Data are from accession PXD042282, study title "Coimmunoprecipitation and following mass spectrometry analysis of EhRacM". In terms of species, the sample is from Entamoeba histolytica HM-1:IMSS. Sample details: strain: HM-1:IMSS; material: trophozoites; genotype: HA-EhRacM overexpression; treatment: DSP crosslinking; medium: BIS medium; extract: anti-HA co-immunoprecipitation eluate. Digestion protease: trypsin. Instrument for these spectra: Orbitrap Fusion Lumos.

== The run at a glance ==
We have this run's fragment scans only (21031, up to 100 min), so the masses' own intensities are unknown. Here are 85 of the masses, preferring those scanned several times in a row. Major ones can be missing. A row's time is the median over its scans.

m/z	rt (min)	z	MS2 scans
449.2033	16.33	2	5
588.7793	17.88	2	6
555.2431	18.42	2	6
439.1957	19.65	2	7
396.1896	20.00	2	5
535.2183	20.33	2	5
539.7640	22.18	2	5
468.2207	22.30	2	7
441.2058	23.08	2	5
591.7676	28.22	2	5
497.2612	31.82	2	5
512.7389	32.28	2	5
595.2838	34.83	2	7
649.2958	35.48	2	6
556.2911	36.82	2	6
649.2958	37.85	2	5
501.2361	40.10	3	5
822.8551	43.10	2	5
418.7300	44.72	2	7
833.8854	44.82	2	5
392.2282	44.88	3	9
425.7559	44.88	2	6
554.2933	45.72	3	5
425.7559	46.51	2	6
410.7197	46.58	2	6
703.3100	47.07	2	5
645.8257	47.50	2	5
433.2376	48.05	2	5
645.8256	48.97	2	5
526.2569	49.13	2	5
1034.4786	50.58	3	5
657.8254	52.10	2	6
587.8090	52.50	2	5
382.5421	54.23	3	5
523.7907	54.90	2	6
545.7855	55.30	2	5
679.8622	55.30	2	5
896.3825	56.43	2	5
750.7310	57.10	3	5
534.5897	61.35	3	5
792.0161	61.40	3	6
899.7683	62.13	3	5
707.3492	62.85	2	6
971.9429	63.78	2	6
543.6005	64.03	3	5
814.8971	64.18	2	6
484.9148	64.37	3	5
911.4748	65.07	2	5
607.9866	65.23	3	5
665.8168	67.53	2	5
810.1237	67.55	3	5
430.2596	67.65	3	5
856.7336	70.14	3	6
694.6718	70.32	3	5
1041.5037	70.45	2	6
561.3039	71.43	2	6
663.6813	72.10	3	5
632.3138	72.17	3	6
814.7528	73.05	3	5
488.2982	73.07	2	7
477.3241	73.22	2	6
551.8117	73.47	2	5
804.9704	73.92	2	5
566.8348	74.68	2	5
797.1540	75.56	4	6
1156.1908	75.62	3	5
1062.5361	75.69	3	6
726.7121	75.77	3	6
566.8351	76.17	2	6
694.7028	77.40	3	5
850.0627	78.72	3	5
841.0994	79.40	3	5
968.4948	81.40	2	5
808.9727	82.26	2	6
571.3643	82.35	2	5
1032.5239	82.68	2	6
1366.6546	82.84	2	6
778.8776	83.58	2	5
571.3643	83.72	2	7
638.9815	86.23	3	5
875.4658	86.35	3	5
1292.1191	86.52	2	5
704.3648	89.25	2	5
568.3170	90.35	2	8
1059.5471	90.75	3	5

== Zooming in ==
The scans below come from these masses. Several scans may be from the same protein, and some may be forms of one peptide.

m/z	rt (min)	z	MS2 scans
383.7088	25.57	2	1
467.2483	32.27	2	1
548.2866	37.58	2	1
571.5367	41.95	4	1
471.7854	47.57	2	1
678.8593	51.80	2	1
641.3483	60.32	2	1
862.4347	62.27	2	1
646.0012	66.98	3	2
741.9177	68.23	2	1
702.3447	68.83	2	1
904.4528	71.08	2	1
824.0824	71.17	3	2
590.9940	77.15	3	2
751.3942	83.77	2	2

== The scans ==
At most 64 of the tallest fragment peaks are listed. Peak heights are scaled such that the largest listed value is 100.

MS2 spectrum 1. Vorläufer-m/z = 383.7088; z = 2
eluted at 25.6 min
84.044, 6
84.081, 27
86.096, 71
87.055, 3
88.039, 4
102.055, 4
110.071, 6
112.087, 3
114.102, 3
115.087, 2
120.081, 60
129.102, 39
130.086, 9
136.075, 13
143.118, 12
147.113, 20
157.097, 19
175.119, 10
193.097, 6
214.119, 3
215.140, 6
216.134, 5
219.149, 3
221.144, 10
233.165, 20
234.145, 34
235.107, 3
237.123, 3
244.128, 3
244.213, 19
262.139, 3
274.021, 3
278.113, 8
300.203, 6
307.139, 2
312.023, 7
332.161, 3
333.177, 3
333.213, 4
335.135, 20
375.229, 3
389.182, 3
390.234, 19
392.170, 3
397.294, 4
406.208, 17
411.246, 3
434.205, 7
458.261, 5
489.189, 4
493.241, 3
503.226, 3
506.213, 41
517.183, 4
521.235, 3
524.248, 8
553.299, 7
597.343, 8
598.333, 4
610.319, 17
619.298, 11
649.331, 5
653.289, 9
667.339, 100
Assignments: Imm-K-NH3 84.081 | a2+ 129.102 | y1-NH3+ 130.086 | Imm-Y 136.075 | y1+ 147.113 | b2+ 157.097 | b3+ 214.119 | y2-H2O+ 216.134 | y2+ 234.145 | int GVS 244.128 | int GGY 278.113 | y3+ 333.213 | int GGYG 335.135 | y4+ 390.234 | a5+ 406.208 | b5+ 434.205 | y5+ 553.299 | y6+ 610.319 | y7-H2O+ 649.331 | y7+ 667.339
ID: VGGYGVSK [0.99]
Source protein: Filopodin, putative (EHI_167130, C4LYB3)

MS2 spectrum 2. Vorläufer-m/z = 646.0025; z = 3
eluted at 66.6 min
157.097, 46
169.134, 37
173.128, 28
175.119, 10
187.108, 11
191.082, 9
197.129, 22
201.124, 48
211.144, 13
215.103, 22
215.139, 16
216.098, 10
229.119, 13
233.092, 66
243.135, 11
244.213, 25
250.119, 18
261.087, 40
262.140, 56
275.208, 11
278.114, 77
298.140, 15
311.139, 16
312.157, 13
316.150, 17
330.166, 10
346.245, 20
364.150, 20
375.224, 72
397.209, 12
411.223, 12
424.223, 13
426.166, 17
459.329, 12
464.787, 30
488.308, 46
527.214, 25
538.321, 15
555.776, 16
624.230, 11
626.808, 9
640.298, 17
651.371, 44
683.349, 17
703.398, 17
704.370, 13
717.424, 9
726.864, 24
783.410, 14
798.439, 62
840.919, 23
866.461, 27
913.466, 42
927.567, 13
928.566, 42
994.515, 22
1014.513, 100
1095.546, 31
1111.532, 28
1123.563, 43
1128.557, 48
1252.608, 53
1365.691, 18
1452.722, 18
Assignments: b2+ 157.097 | y2+ 275.208 | int DLS-H2O 298.140 | int SLE-H2O 312.157 | int DLS 316.150 | int SLE 330.166 | y3+ 346.245 | y4+ 459.329 | y10++ 626.808 | y11++ 683.349 | y6+ 703.398 | y12++ 726.864 | y13++ 783.410 | y14++ 840.919 | y7+ 866.461 | y8+ 994.515 | y9+ 1123.563 | y10+ 1252.608 | y11+ 1365.691 | y12+ 1452.722
ID: GVVDLSLEEQYDEIAKK [0.99]
Source protein: Filopodin, putative (EHI_167130, C4LYB3)
Apparently also in the isolation window: YNTDFYILDK/2 at m/z 646.31, with y2+ 262.140 | b2+ 278.114 | y3+ 375.224 | y4+ 488.308 | y5+ 651.371 | y6+ 798.439 | y7+ 913.466 | y8+ 1014.513 | y9+ 1128.557

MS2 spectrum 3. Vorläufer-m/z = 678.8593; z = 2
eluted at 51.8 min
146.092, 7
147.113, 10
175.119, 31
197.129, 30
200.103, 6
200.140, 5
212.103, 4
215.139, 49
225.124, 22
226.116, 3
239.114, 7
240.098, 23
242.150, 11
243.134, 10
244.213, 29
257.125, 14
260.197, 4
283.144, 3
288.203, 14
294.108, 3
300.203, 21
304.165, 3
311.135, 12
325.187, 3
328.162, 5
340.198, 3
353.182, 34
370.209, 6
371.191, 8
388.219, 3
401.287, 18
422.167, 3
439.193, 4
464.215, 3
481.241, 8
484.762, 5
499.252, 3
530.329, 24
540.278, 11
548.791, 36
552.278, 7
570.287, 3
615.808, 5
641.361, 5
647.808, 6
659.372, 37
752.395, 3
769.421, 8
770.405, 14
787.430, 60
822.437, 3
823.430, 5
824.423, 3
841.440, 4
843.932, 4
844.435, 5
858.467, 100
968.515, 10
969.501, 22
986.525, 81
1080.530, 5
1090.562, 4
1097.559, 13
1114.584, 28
Assignments: y1+ 175.119 | int QA 200.103 | a2+ 215.139 | b2-H2O+ 225.124 | int LQ 242.150 | b2+ 243.134 | int QQ 257.125 | y2+ 288.203 | int QQA 328.162 | b3-H2O+ 353.182 | int LQQ 370.209 | b3+ 371.191 | y3+ 401.287 | b4-H2O+ 481.241 | y8-H2O++ 484.762 | b4+ 499.252 | y4+ 530.329 | y9-H2O++ 548.791 | b5-H2O+ 552.278 | b5+ 570.287 | y5-H2O+ 641.361 | y5+ 659.372 | y6-H2O+ 769.421 | y6-NH3+ 770.405 | y6+ 787.430 | y7-NH3+ 841.440 | y7+ 858.467 | y8-H2O+ 968.515 | y8-NH3+ 969.501 | y8+ 986.525 | y9-NH3+ 1097.559 | y9+ 1114.584
ID: ELQQAQEELLR [0.99]
Source protein: Filopodin, putative (EHI_167130, C4LYB3)

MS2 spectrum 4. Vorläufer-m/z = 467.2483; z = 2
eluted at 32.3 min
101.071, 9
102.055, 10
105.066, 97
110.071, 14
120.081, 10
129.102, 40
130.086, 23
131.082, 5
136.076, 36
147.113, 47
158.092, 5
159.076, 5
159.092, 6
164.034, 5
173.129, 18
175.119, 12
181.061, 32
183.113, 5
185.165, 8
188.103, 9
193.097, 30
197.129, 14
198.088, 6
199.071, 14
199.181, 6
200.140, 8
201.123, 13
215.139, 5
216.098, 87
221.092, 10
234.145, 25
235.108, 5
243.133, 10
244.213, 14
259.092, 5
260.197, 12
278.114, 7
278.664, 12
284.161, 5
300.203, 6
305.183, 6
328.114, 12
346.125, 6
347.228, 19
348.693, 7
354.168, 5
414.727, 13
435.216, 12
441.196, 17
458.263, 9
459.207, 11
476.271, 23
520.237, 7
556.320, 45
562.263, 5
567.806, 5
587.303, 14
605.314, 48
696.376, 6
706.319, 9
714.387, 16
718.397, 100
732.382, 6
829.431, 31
Assignments: Imm-Q 101.071 | Imm-E 102.055 | y1-H2O+ 129.102 | y1-NH3+ 130.086 | y1+ 147.113 | int SI-CO 173.129 | int SI-H2O 183.113 | a2+ 188.103 | b2-H2O+ 198.088 | b2-NH3+ 199.071 | int SI 201.123 | int IE-CO 215.139 | b2+ 216.098 | int IE 243.133 | int EE 259.092 | y2+ 260.197 | int EES-H2O 328.114 | int EES 346.125 | y3+ 347.228 | y7-H2O++ 414.727 | b4-NH3+ 441.196 | y4-H2O+ 458.263 | int IEES 459.207 | y4+ 476.271 | y5-H2O+ 587.303 | y5+ 605.314 | y6+ 718.397 | y7-NH3+ 829.431
ID: SQIEESIK [0.99]
Source protein: Filopodin, putative (EHI_167130, C4LYB3)

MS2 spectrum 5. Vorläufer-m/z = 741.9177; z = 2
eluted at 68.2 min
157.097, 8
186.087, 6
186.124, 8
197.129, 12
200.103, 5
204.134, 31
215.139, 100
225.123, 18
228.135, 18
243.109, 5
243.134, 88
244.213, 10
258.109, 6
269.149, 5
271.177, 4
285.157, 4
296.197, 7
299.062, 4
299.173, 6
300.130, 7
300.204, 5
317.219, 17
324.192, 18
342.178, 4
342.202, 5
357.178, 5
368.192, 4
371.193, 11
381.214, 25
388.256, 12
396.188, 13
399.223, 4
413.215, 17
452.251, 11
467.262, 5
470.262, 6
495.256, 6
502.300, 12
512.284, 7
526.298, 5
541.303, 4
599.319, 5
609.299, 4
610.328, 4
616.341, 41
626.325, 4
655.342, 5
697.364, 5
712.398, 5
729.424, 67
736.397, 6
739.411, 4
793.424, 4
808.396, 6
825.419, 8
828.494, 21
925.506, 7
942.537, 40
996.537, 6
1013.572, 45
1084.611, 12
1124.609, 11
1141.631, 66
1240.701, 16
Assignments: int VG 157.097 | int AN 186.087 | y2-H2O+ 186.124 | int GAA 200.103 | y2+ 204.134 | a2+ 215.139 | b2-H2O+ 225.123 | int IN 228.135 | b2+ 243.134 | int ANV 285.157 | int NAL 299.173 | int NNA 300.130 | y3+ 317.219 | b3-H2O+ 324.192 | int INN 342.178 | b3+ 342.202 | b4-H2O+ 381.214 | y4+ 388.256 | b4+ 399.223 | int INNA 413.215 | b5-H2O+ 452.251 | b5+ 470.262 | y5+ 502.300 | b6+ 541.303 | y6-NH3+ 599.319 | y6+ 616.341 | b7+ 655.342 | y7-NH3+ 712.398 | y7+ 729.424 | b8-H2O+ 736.397 | y8+ 828.494 | y9-NH3+ 925.506 | y9+ 942.537 | y10+ 1013.572 | y11+ 1084.611 | y12-NH3+ 1124.609 | y12+ 1141.631 | y13+ 1240.701
ID: ELVGAANVINNALGK [0.99]
Source protein: Filopodin, putative (EHI_167130, C4LYB3)

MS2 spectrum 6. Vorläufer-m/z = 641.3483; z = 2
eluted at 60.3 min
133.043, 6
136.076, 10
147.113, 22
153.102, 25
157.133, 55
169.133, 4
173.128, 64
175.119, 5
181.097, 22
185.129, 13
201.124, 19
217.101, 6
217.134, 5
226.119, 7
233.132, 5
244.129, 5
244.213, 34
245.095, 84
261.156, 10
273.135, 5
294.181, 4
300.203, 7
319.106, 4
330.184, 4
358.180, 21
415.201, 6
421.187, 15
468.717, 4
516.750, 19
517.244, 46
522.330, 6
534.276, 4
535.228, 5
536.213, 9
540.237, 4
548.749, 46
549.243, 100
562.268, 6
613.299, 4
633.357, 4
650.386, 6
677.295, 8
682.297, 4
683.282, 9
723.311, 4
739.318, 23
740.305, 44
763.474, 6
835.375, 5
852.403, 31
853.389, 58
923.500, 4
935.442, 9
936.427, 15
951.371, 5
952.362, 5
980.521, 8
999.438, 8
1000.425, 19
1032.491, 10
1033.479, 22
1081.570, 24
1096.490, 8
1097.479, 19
Assignments: Imm-C(cam) 133.043 | Imm-Y 136.076 | y1+ 147.113 | a2+ 173.128 | b2+ 201.124 | y4+ 522.330 | y5-NH3+ 633.357 | y5+ 650.386 | y6+ 763.474 | y7+ 923.500 | y8+ 980.521 | y9+ 1081.570
ID: TVTGC(+57.02)IQYLVK [0.99]
Source protein: Filopodin, putative (EHI_167130, C4LYB3)
Apparently also in the isolation window: ALPM(+15.99)LGFNC(+57.02)NK/2 at m/z 640.81, with b2+ 185.129 | y2+ 261.156 | y3+ 421.187 | y4+ 535.228 | y5+ 682.297 | y6+ 739.318 | y7+ 852.403 | y8+ 999.438 | y9+ 1096.490

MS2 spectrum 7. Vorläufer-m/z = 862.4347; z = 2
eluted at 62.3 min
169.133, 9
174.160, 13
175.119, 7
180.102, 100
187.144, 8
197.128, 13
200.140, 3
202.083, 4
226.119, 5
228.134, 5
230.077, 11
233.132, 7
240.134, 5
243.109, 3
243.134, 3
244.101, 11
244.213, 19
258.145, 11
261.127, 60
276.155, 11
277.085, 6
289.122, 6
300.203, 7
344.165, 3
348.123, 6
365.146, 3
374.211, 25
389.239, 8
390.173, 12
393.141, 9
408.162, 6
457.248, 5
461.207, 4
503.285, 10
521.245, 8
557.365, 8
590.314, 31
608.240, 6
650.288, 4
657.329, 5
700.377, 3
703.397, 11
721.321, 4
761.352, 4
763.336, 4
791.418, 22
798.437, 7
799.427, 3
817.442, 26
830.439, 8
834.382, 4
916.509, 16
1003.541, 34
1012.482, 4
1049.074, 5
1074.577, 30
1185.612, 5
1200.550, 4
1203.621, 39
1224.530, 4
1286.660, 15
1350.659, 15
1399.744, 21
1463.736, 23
Assignments: b2-CH4SO+ 197.128 | int NI-CO 200.140 | int SN 202.083 | int NI 228.134 | a2+ 233.132 | int IE 243.134 | y2-H2O+ 258.145 | b2+ 261.127 | y2+ 276.155 | int M(+15.99)E 277.085 | int M(+15.99)EA 348.123 | b3+ 374.211 | y3+ 389.239 | int M(+15.99)LM(+15.99) 408.162 | b4-CH4SO+ 457.248 | int LM(+15.99)EA 461.207 | y4+ 503.285 | b4+ 521.245 | y5+ 590.314 | b5+ 650.288 | b6-CH4SO+ 657.329 | y6+ 703.397 | b6+ 721.321 | y7-H2O+ 799.427 | y7+ 817.442 | prec-CH4SO++ 830.439 | y8+ 916.509 | y9+ 1003.541 | y10+ 1074.577 | y11-H2O+ 1185.612 | y11+ 1203.621 | y12-CH4SO+ 1286.660 | y12+ 1350.659 | y13-CH4SO+ 1399.744 | y13+ 1463.736
ID: IM(+15.99)LM(+15.99)EASVNISNIEK [0.99]
Source protein: Filopodin, putative (EHI_167130, C4LYB3)

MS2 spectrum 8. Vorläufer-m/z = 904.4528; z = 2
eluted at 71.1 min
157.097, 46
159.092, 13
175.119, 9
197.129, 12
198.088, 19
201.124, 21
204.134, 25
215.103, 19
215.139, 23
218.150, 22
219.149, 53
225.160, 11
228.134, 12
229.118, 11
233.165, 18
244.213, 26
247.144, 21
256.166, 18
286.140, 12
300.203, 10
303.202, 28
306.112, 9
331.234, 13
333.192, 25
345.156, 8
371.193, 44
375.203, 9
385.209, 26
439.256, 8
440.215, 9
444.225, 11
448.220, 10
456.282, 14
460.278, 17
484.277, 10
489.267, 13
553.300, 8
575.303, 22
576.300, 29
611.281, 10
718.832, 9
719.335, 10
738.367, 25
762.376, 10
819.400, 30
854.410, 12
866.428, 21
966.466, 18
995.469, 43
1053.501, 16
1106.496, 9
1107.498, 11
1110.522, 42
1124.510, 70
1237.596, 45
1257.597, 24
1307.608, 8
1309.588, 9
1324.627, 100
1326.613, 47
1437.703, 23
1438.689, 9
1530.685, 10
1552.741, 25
Against scan 2, this peptide measures about 128.09 Da lighter. Shared peaks include that scan's b2+. Shifted by that mass: that scan's y3+ to 218.150 (y2+ here), y4+ to 331.234 (y3+ here), y6+ to 575.303 (y5+ here), y7+ to 738.367 (y6+ here), y8+ to 866.428 (y7+ here).
Assignments: b2+ 157.097 | y2-NH3+ 201.124 | int VD 215.103 | y2+ 218.150 | int DL 229.118 | b3+ 256.166 | y3+ 331.234 | b4+ 371.193 | a5+ 456.282 | y4+ 460.278 | b5+ 484.277 | b6-H2O+ 553.300 | y5+ 575.303 | y6+ 738.367 | y7+ 866.428 | y8+ 995.469 | b10-NH3+ 1053.501 | y9-H2O+ 1106.496 | y9-H2O+ iso1 1107.498 | y9+ 1124.510 | y10+ 1237.596 | y11-NH3+ 1307.608 | y11+ 1324.627 | y12+ 1437.703 | y13+ 1552.741
ID: GVVDLSLEEQYDEIAK [0.99]
Source protein: Filopodin, putative (EHI_167130, C4LYB3)

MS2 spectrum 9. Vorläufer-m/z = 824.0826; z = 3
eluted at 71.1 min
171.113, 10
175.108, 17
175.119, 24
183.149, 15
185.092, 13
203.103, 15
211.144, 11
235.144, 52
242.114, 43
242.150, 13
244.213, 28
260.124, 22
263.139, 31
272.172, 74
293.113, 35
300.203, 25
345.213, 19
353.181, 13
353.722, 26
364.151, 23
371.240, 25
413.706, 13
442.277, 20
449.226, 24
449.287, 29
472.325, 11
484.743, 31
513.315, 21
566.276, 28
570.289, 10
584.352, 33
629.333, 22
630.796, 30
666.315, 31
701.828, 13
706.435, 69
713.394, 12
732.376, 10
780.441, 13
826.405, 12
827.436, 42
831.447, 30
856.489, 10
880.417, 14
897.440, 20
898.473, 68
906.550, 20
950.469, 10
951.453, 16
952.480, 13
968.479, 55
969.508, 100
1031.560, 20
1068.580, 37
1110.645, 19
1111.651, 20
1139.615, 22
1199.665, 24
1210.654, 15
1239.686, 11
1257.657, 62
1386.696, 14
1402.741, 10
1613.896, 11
Assignments: int AV 171.113 | y1+ 175.119 | b2+ 242.150 | y2+ 272.172 | int YE 293.113 | b3-NH3+ 353.181 | int AYE 364.151 | y3+ 371.240 | y4+ 442.277 | y5+ 513.315 | b5+ 570.289 | y6+ 584.352 | y7+ 713.394 | b7+ 826.405 | y8+ 827.436 | b8-NH3+ 880.417 | b8+ 897.440 | y9+ 898.473 | b9-H2O+ 950.469 | b9-NH3+ 951.453 | y10-NH3+ 952.480 | b9+ 968.479 | y10+ 969.508 | y11+ 1068.580 | y12+ 1139.615 | y13+ 1210.654
ID: QLQAEQQAAYEAAVAANEAAAVPR [0.99]
Source protein: Filopodin, putative (EHI_167130, C4LYB3)
Apparently also in the isolation window: YVEPESIVEDDIIK/2 at m/z 824.92, with b2+ 263.139 | y6+ 732.376 | y7+ 831.447 | y9+ 1031.560 | y11+ 1257.657 | y12+ 1386.696

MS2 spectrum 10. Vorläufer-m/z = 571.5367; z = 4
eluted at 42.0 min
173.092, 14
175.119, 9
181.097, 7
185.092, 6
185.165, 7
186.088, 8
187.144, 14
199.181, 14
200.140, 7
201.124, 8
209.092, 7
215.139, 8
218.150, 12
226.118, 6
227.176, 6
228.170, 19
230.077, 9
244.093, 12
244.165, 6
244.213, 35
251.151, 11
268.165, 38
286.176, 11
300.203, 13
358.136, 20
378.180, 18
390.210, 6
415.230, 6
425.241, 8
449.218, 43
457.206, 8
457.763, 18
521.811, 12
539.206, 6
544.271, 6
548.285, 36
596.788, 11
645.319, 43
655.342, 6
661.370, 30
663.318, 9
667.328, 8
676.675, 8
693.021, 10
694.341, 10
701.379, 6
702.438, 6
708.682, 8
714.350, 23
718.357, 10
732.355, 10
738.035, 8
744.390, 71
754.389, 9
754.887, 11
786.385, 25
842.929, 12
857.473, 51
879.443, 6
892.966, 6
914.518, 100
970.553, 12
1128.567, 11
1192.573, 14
Assignments: y2-H2O+ 200.140 | y2-NH3+ 201.124 | y2+ 218.150 | int NDQ 358.136 | y3+ 378.180 | y4+ 449.218 | int NDQV 457.206 | y5+ 548.285 | y11++ 596.788 | y6+ 661.370 | y19+++ 714.350 | y20+++ 738.035 | y14-CH4SO++ 754.389 | y14-CH4SO++ iso1 754.887 | y14++ 786.385 | y15++ 842.929 | y8+ 879.443 | y11-CH4SO+ 1128.567 | y11+ 1192.573
ID: AANDQVIHNKPSEAM(+15.99)LVAC(+57.02)AK [0.99]
Source protein: Filopodin, putative (EHI_167130, C4LYB3)

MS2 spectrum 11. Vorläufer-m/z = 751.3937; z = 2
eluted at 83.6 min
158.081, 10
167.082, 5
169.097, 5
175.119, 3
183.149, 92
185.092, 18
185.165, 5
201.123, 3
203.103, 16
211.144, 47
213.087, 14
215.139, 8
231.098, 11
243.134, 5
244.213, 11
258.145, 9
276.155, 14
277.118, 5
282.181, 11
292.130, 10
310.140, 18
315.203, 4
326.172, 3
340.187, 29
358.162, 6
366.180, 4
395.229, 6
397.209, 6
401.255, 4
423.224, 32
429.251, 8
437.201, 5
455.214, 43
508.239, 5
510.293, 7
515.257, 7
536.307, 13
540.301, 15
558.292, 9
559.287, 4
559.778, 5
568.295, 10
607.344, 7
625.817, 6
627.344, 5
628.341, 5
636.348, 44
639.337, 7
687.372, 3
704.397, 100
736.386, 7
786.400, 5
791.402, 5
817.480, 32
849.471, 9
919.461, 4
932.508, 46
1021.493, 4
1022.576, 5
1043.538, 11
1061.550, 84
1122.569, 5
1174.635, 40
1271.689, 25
Assignments: int PA 169.097 | int PL-CO 183.149 | a2+ 203.103 | int PL 211.144 | b2-H2O+ 213.087 | int LE-CO 215.139 | b2+ 231.098 | int LE 243.134 | y2-H2O+ 258.145 | y2+ 276.155 | int FE 277.118 | int LPA 282.181 | b3-H2O+ 310.140 | int DLP 326.172 | int PLE 340.187 | int LED 358.162 | int DLPA 397.209 | y3+ 423.224 | int PALF 429.251 | int PLED 455.214 | y4+ 536.307 | int PALFE 558.292 | int PLEDL 568.295 | y5+ 607.344 | y11-H2O++ 627.344 | y11++ 636.348 | y6-NH3+ 687.372 | y6+ 704.397 | y7+ 817.480 | y8+ 932.508 | y9-H2O+ 1043.538 | y9+ 1061.550 | y10+ 1174.635 | y11+ 1271.689
ID: ETPLEDLPALFEK [0.99]
Source protein: Filopodin, putative (EHI_167130, C4LYB3)
Apparently also in the isolation window: AVAHHTSASFIQIVGSEFAQQYLGEGPR/4 at m/z 750.88, with y1+ 175.119 | y5+ 515.257 | y6+ 628.341 | y7+ 791.402 | y8+ 919.461 | b11+ 1122.569

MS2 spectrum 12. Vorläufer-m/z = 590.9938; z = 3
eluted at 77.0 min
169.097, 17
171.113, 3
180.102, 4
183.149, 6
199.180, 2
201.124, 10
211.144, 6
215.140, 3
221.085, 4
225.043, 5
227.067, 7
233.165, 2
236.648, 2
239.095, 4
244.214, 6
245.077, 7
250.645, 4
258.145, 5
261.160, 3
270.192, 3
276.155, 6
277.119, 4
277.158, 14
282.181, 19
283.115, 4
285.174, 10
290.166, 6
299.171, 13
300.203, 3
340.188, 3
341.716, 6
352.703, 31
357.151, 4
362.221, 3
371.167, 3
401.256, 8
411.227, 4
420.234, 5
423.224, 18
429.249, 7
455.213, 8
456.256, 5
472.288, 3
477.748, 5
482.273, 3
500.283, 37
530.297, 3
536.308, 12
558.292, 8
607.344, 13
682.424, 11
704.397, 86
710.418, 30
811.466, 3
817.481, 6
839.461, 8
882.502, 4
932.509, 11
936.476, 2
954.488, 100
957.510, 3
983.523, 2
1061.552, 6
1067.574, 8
Relative to scan 11, this peptide measures about 269.19 Da heavier. Shared peaks include scan 11's y2+, y3+, y4+, y5+, y6+, y7+, y8+ and y9+. Shifted by that mass: that scan's b2+ to 500.283 (b4+ here).
Assignments: int PA 169.097 | int PL-CO 183.149 | int PL 211.144 | int ED-H2O 227.067 | int LF-CO 233.165 | int ED 245.077 | b4++ 250.645 | y2-H2O+ 258.145 | int LF 261.160 | b2+ 270.192 | y2+ 276.155 | int FE 277.119 | int LPA 282.181 | b5-H2O++ 290.166 | b5++ 299.171 | int PLE 340.188 | y6++ 352.703 | b7-H2O++ 411.227 | b7++ 420.234 | y3+ 423.224 | int PALF 429.249 | int PLED 455.213 | a4+ 472.288 | b8++ 477.748 | b4-H2O+ 482.273 | b4+ 500.283 | y4+ 536.308 | int PALFE 558.292 | y5+ 607.344 | a6+ 682.424 | y6+ 704.397 | b6+ 710.418 | a7+ 811.466 | y7+ 817.481 | b7+ 839.461 | y8+ 932.509 | b8-H2O+ 936.476 | b8+ 954.488 | y9+ 1061.552 | b9+ 1067.574
ID: IRETPLEDLPALFEK [0.99]
Source protein: Filopodin, putative (EHI_167130, C4LYB3)

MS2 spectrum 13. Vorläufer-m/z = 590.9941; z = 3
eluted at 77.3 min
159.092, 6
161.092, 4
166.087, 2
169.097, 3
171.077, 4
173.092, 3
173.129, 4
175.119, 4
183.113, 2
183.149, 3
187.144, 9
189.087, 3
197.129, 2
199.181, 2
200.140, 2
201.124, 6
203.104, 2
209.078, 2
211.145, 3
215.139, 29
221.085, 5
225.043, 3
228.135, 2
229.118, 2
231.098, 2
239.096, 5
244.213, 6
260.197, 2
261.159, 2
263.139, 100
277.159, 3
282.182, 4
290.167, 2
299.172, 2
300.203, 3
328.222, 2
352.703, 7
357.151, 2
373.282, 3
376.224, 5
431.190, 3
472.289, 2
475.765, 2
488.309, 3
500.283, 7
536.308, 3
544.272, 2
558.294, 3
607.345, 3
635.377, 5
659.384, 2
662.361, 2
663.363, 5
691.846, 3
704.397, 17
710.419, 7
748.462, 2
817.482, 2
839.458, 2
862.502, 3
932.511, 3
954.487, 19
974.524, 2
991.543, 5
The same precursor as scan 12 and at about the same time. Recurring here: that scan's b7+, b8+, y4+, y5+, y6+, y6++, y7+ and y8+.
Assignments: int LPA 282.182 | b5-H2O++ 290.167 | b5++ 299.172 | y6++ 352.703 | a4+ 472.289 | b4+ 500.283 | y4+ 536.308 | int PALFE 558.294 | y5+ 607.345 | y6+ 704.397 | b6+ 710.419 | y7+ 817.482 | b7+ 839.458 | y8+ 932.511 | b8+ 954.487
ID: IRETPLEDLPALFEK [0.99]
Source protein: Filopodin, putative (EHI_167130, C4LYB3)
Apparently also in the isolation window: STENLFDLIK/2 at m/z 590.32, with b2+ 189.087 | y2+ 260.197 | y3+ 373.282 | y4+ 488.309 | y5+ 635.377 | y6+ 748.462 | y7+ 862.502 | y8+ 991.543

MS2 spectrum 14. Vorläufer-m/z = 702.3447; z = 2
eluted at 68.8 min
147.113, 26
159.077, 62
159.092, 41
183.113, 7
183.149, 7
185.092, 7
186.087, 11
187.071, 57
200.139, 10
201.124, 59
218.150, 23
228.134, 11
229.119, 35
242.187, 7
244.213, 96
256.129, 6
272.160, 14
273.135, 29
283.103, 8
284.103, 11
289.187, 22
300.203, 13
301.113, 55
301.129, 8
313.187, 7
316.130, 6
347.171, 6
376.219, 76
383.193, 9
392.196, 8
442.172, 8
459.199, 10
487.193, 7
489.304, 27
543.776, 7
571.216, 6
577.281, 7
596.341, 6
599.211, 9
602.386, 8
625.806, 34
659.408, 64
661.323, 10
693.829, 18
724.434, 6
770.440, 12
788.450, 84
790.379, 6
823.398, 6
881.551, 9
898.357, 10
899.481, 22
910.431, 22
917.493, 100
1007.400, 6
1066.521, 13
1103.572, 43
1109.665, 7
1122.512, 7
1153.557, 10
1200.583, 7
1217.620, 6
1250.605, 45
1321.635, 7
Assignments: y1+ 147.113 | a2+ 159.077 | Imm-W 159.092 | int AN 186.087 | b2+ 187.071 | y2-H2O+ 200.139 | y2-NH3+ 201.124 | y2+ 218.150 | y3-NH3+ 272.160 | int NW-CO 273.135 | b3-H2O+ 283.103 | y3+ 289.187 | b3+ 301.113 | int NW 301.129 | int WE 316.130 | y4+ 376.219 | a4+ 459.199 | b4+ 487.193 | y5+ 489.304 | y10-NH3++ 543.776 | b5-NH3+ 599.211 | y6+ 602.386 | y7+ 659.408 | prec-NH3++ 693.829 | y8-H2O+ 770.440 | y8+ 788.450 | b8-NH3+ 898.357 | y9-H2O+ 899.481 | y9+ 917.493 | y10+ 1103.572 | y11-NH3+ 1200.583 | y11+ 1217.620
ID: DANWEEGLISAAK [0.99]
Source protein: Filopodin, putative (EHI_167130, C4LYB3)

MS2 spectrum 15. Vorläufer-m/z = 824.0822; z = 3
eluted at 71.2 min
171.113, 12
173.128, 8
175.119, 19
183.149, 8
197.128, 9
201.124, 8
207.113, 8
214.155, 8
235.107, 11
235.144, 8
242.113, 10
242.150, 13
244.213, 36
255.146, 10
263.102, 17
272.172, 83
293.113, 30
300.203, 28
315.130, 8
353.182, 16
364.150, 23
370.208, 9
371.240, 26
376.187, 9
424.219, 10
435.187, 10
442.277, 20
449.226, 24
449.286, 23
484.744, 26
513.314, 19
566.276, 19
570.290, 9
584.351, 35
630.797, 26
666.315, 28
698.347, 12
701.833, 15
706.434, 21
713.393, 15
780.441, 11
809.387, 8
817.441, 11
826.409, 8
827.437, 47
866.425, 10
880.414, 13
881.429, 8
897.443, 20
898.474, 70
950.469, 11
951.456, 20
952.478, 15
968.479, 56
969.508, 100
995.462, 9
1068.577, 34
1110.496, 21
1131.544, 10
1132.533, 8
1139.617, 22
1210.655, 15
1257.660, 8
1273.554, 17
Same precursor as scan 9 and at about the same time. Recurring here: scan 9's y6+, y7+, y8+, y9+, y10+, y11+, y12+ and y13+.
Assignments: int AV 171.113 | y1+ 175.119 | int VP 197.128 | int AY-CO 207.113 | a2+ 214.155 | int AY 235.107 | b2+ 242.150 | y2-NH3+ 255.146 | y2+ 272.172 | int YE 293.113 | int ANE 315.130 | b3-NH3+ 353.182 | int AYE 364.150 | b3+ 370.208 | y3+ 371.240 | b4-NH3+ 424.219 | int AAYE 435.187 | y4+ 442.277 | y5+ 513.314 | b5+ 570.290 | y6+ 584.351 | b6+ 698.347 | y7+ 713.393 | b7+ 826.409 | y8+ 827.437 | b8-NH3+ 880.414 | b8+ 897.443 | y9+ 898.474 | b9-H2O+ 950.469 | b9-NH3+ 951.456 | y10-NH3+ 952.478 | b9+ 968.479 | y10+ 969.508 | y11+ 1068.577 | b10+ 1131.544 | y12+ 1139.617 | y13+ 1210.655
ID: QLQAEQQAAYEAAVAANEAAAVPR [0.99]
Source protein: Filopodin, putative (EHI_167130, C4LYB3)
Apparently also in the isolation window: FDLYDEGEGIESFK/2 at m/z 824.87, with b2+ 263.102 | b3+ 376.187 | y8+ 866.425 | y9+ 995.462 | y10+ 1110.496 | y11+ 1273.554

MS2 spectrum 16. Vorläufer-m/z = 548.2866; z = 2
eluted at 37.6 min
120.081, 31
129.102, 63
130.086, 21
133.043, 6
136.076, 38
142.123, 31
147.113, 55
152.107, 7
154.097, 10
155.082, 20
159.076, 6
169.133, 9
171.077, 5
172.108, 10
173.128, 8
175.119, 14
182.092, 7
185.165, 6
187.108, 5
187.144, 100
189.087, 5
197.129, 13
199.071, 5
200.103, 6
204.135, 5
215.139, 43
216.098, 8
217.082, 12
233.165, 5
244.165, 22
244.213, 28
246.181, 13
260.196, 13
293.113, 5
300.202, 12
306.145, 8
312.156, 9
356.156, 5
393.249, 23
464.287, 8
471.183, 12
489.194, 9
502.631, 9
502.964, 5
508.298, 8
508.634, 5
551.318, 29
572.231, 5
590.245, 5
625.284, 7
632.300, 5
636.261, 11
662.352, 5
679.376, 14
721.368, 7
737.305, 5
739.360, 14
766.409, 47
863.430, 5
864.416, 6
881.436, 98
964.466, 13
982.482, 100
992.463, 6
Assignments: Imm-F 120.081 | y1-H2O+ 129.102 | y1-NH3+ 130.086 | y1+ 147.113 | int SA 159.076 | a2+ 187.144 | int TD-CO 189.087 | b2-H2O+ 197.129 | int TD-H2O 199.071 | b2+ 215.139 | int SQ 216.098 | int TD 217.082 | y2+ 246.181 | int SAF 306.145 | b3-H2O+ 312.156 | y3+ 393.249 | y4+ 464.287 | y5+ 551.318 | y6-NH3+ 662.352 | y6+ 679.376 | y7+ 766.409 | y8-H2O+ 863.430 | y8-NH3+ 864.416 | y8+ 881.436 | y9-H2O+ 964.466 | y9+ 982.482
ID: ITDSQSAFVK [0.99]
Source protein: Filopodin, putative (EHI_167130, C4LYB3)

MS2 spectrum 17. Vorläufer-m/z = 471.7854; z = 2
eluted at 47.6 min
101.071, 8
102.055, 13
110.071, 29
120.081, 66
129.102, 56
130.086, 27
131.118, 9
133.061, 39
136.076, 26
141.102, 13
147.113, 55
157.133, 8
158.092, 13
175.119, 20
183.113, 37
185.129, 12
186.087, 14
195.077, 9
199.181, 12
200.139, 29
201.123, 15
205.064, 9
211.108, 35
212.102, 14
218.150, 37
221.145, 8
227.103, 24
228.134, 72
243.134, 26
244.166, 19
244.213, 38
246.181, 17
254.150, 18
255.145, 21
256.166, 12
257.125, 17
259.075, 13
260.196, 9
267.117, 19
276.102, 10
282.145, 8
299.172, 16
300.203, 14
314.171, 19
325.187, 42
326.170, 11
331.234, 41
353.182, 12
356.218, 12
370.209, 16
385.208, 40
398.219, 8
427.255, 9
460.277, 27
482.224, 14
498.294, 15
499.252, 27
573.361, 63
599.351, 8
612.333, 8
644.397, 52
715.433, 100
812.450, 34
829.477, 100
Assignments: Imm-E 102.055 | y1-H2O+ 129.102 | y1-NH3+ 130.086 | y1+ 147.113 | int AL-CO 157.133 | int NA-CO 158.092 | int AL 185.129 | int NA 186.087 | a2+ 200.139 | y2-NH3+ 201.123 | b2-NH3+ 211.108 | y2+ 218.150 | b2+ 228.134 | int LE 243.134 | int AAL 256.166 | int NAA 257.125 | b3-NH3+ 282.145 | b3+ 299.172 | int ALE 314.171 | y3+ 331.234 | b4-NH3+ 353.182 | int LEI 356.218 | b4+ 370.209 | int AALE 385.208 | int ALEI 427.255 | y4+ 460.277 | y5+ 573.361 | b6+ 612.333 | y6+ 644.397 | y7+ 715.433 | y8-NH3+ 812.450 | y8+ 829.477
ID: INAALEIAK [0.99]
Source protein: Filopodin, putative (EHI_167130, C4LYB3)

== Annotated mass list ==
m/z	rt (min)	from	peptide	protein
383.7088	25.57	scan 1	VGGYGVSK	Filopodin, putative (C4LYB3)
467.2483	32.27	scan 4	SQIEESIK	Filopodin, putative (C4LYB3)
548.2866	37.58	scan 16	ITDSQSAFVK	Filopodin, putative (C4LYB3)
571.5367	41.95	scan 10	AANDQVIHNKPSEAM(+15.99)LVAC(+57.02)AK	Filopodin, putative (C4LYB3)
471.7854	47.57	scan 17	INAALEIAK	Filopodin, putative (C4LYB3)
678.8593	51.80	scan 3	ELQQAQEELLR	Filopodin, putative (C4LYB3)
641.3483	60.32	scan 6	TVTGC(+57.02)IQYLVK	Filopodin, putative (C4LYB3)
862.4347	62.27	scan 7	IM(+15.99)LM(+15.99)EASVNISNIEK	Filopodin, putative (C4LYB3)
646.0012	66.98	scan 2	GVVDLSLEEQYDEIAKK	Filopodin, putative (C4LYB3)
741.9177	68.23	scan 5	ELVGAANVINNALGK	Filopodin, putative (C4LYB3)
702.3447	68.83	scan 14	DANWEEGLISAAK	Filopodin, putative (C4LYB3)
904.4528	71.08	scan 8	GVVDLSLEEQYDEIAK	Filopodin, putative (C4LYB3)
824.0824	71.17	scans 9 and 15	QLQAEQQAAYEAAVAANEAAAVPR	Filopodin, putative (C4LYB3)
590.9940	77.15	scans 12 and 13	IRETPLEDLPALFEK	Filopodin, putative (C4LYB3)
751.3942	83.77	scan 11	ETPLEDLPALFEK	Filopodin, putative (C4LYB3)

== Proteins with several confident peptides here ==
- Scans 1, 2, 3, 4, 5, 6, 7, 8, 9, 10, 11, 12, 13, 14, 15, 16 and 17: 15 peptides of Filopodin, putative (EHI_167130, C4LYB3). These scans cover residues 1027-1034, 1043-1057, 1098-1114, 1155-1178, 1187-1210, 1267-1311, 1345-1354, 1379-1404 and 1438-1445 of its 1623 residues.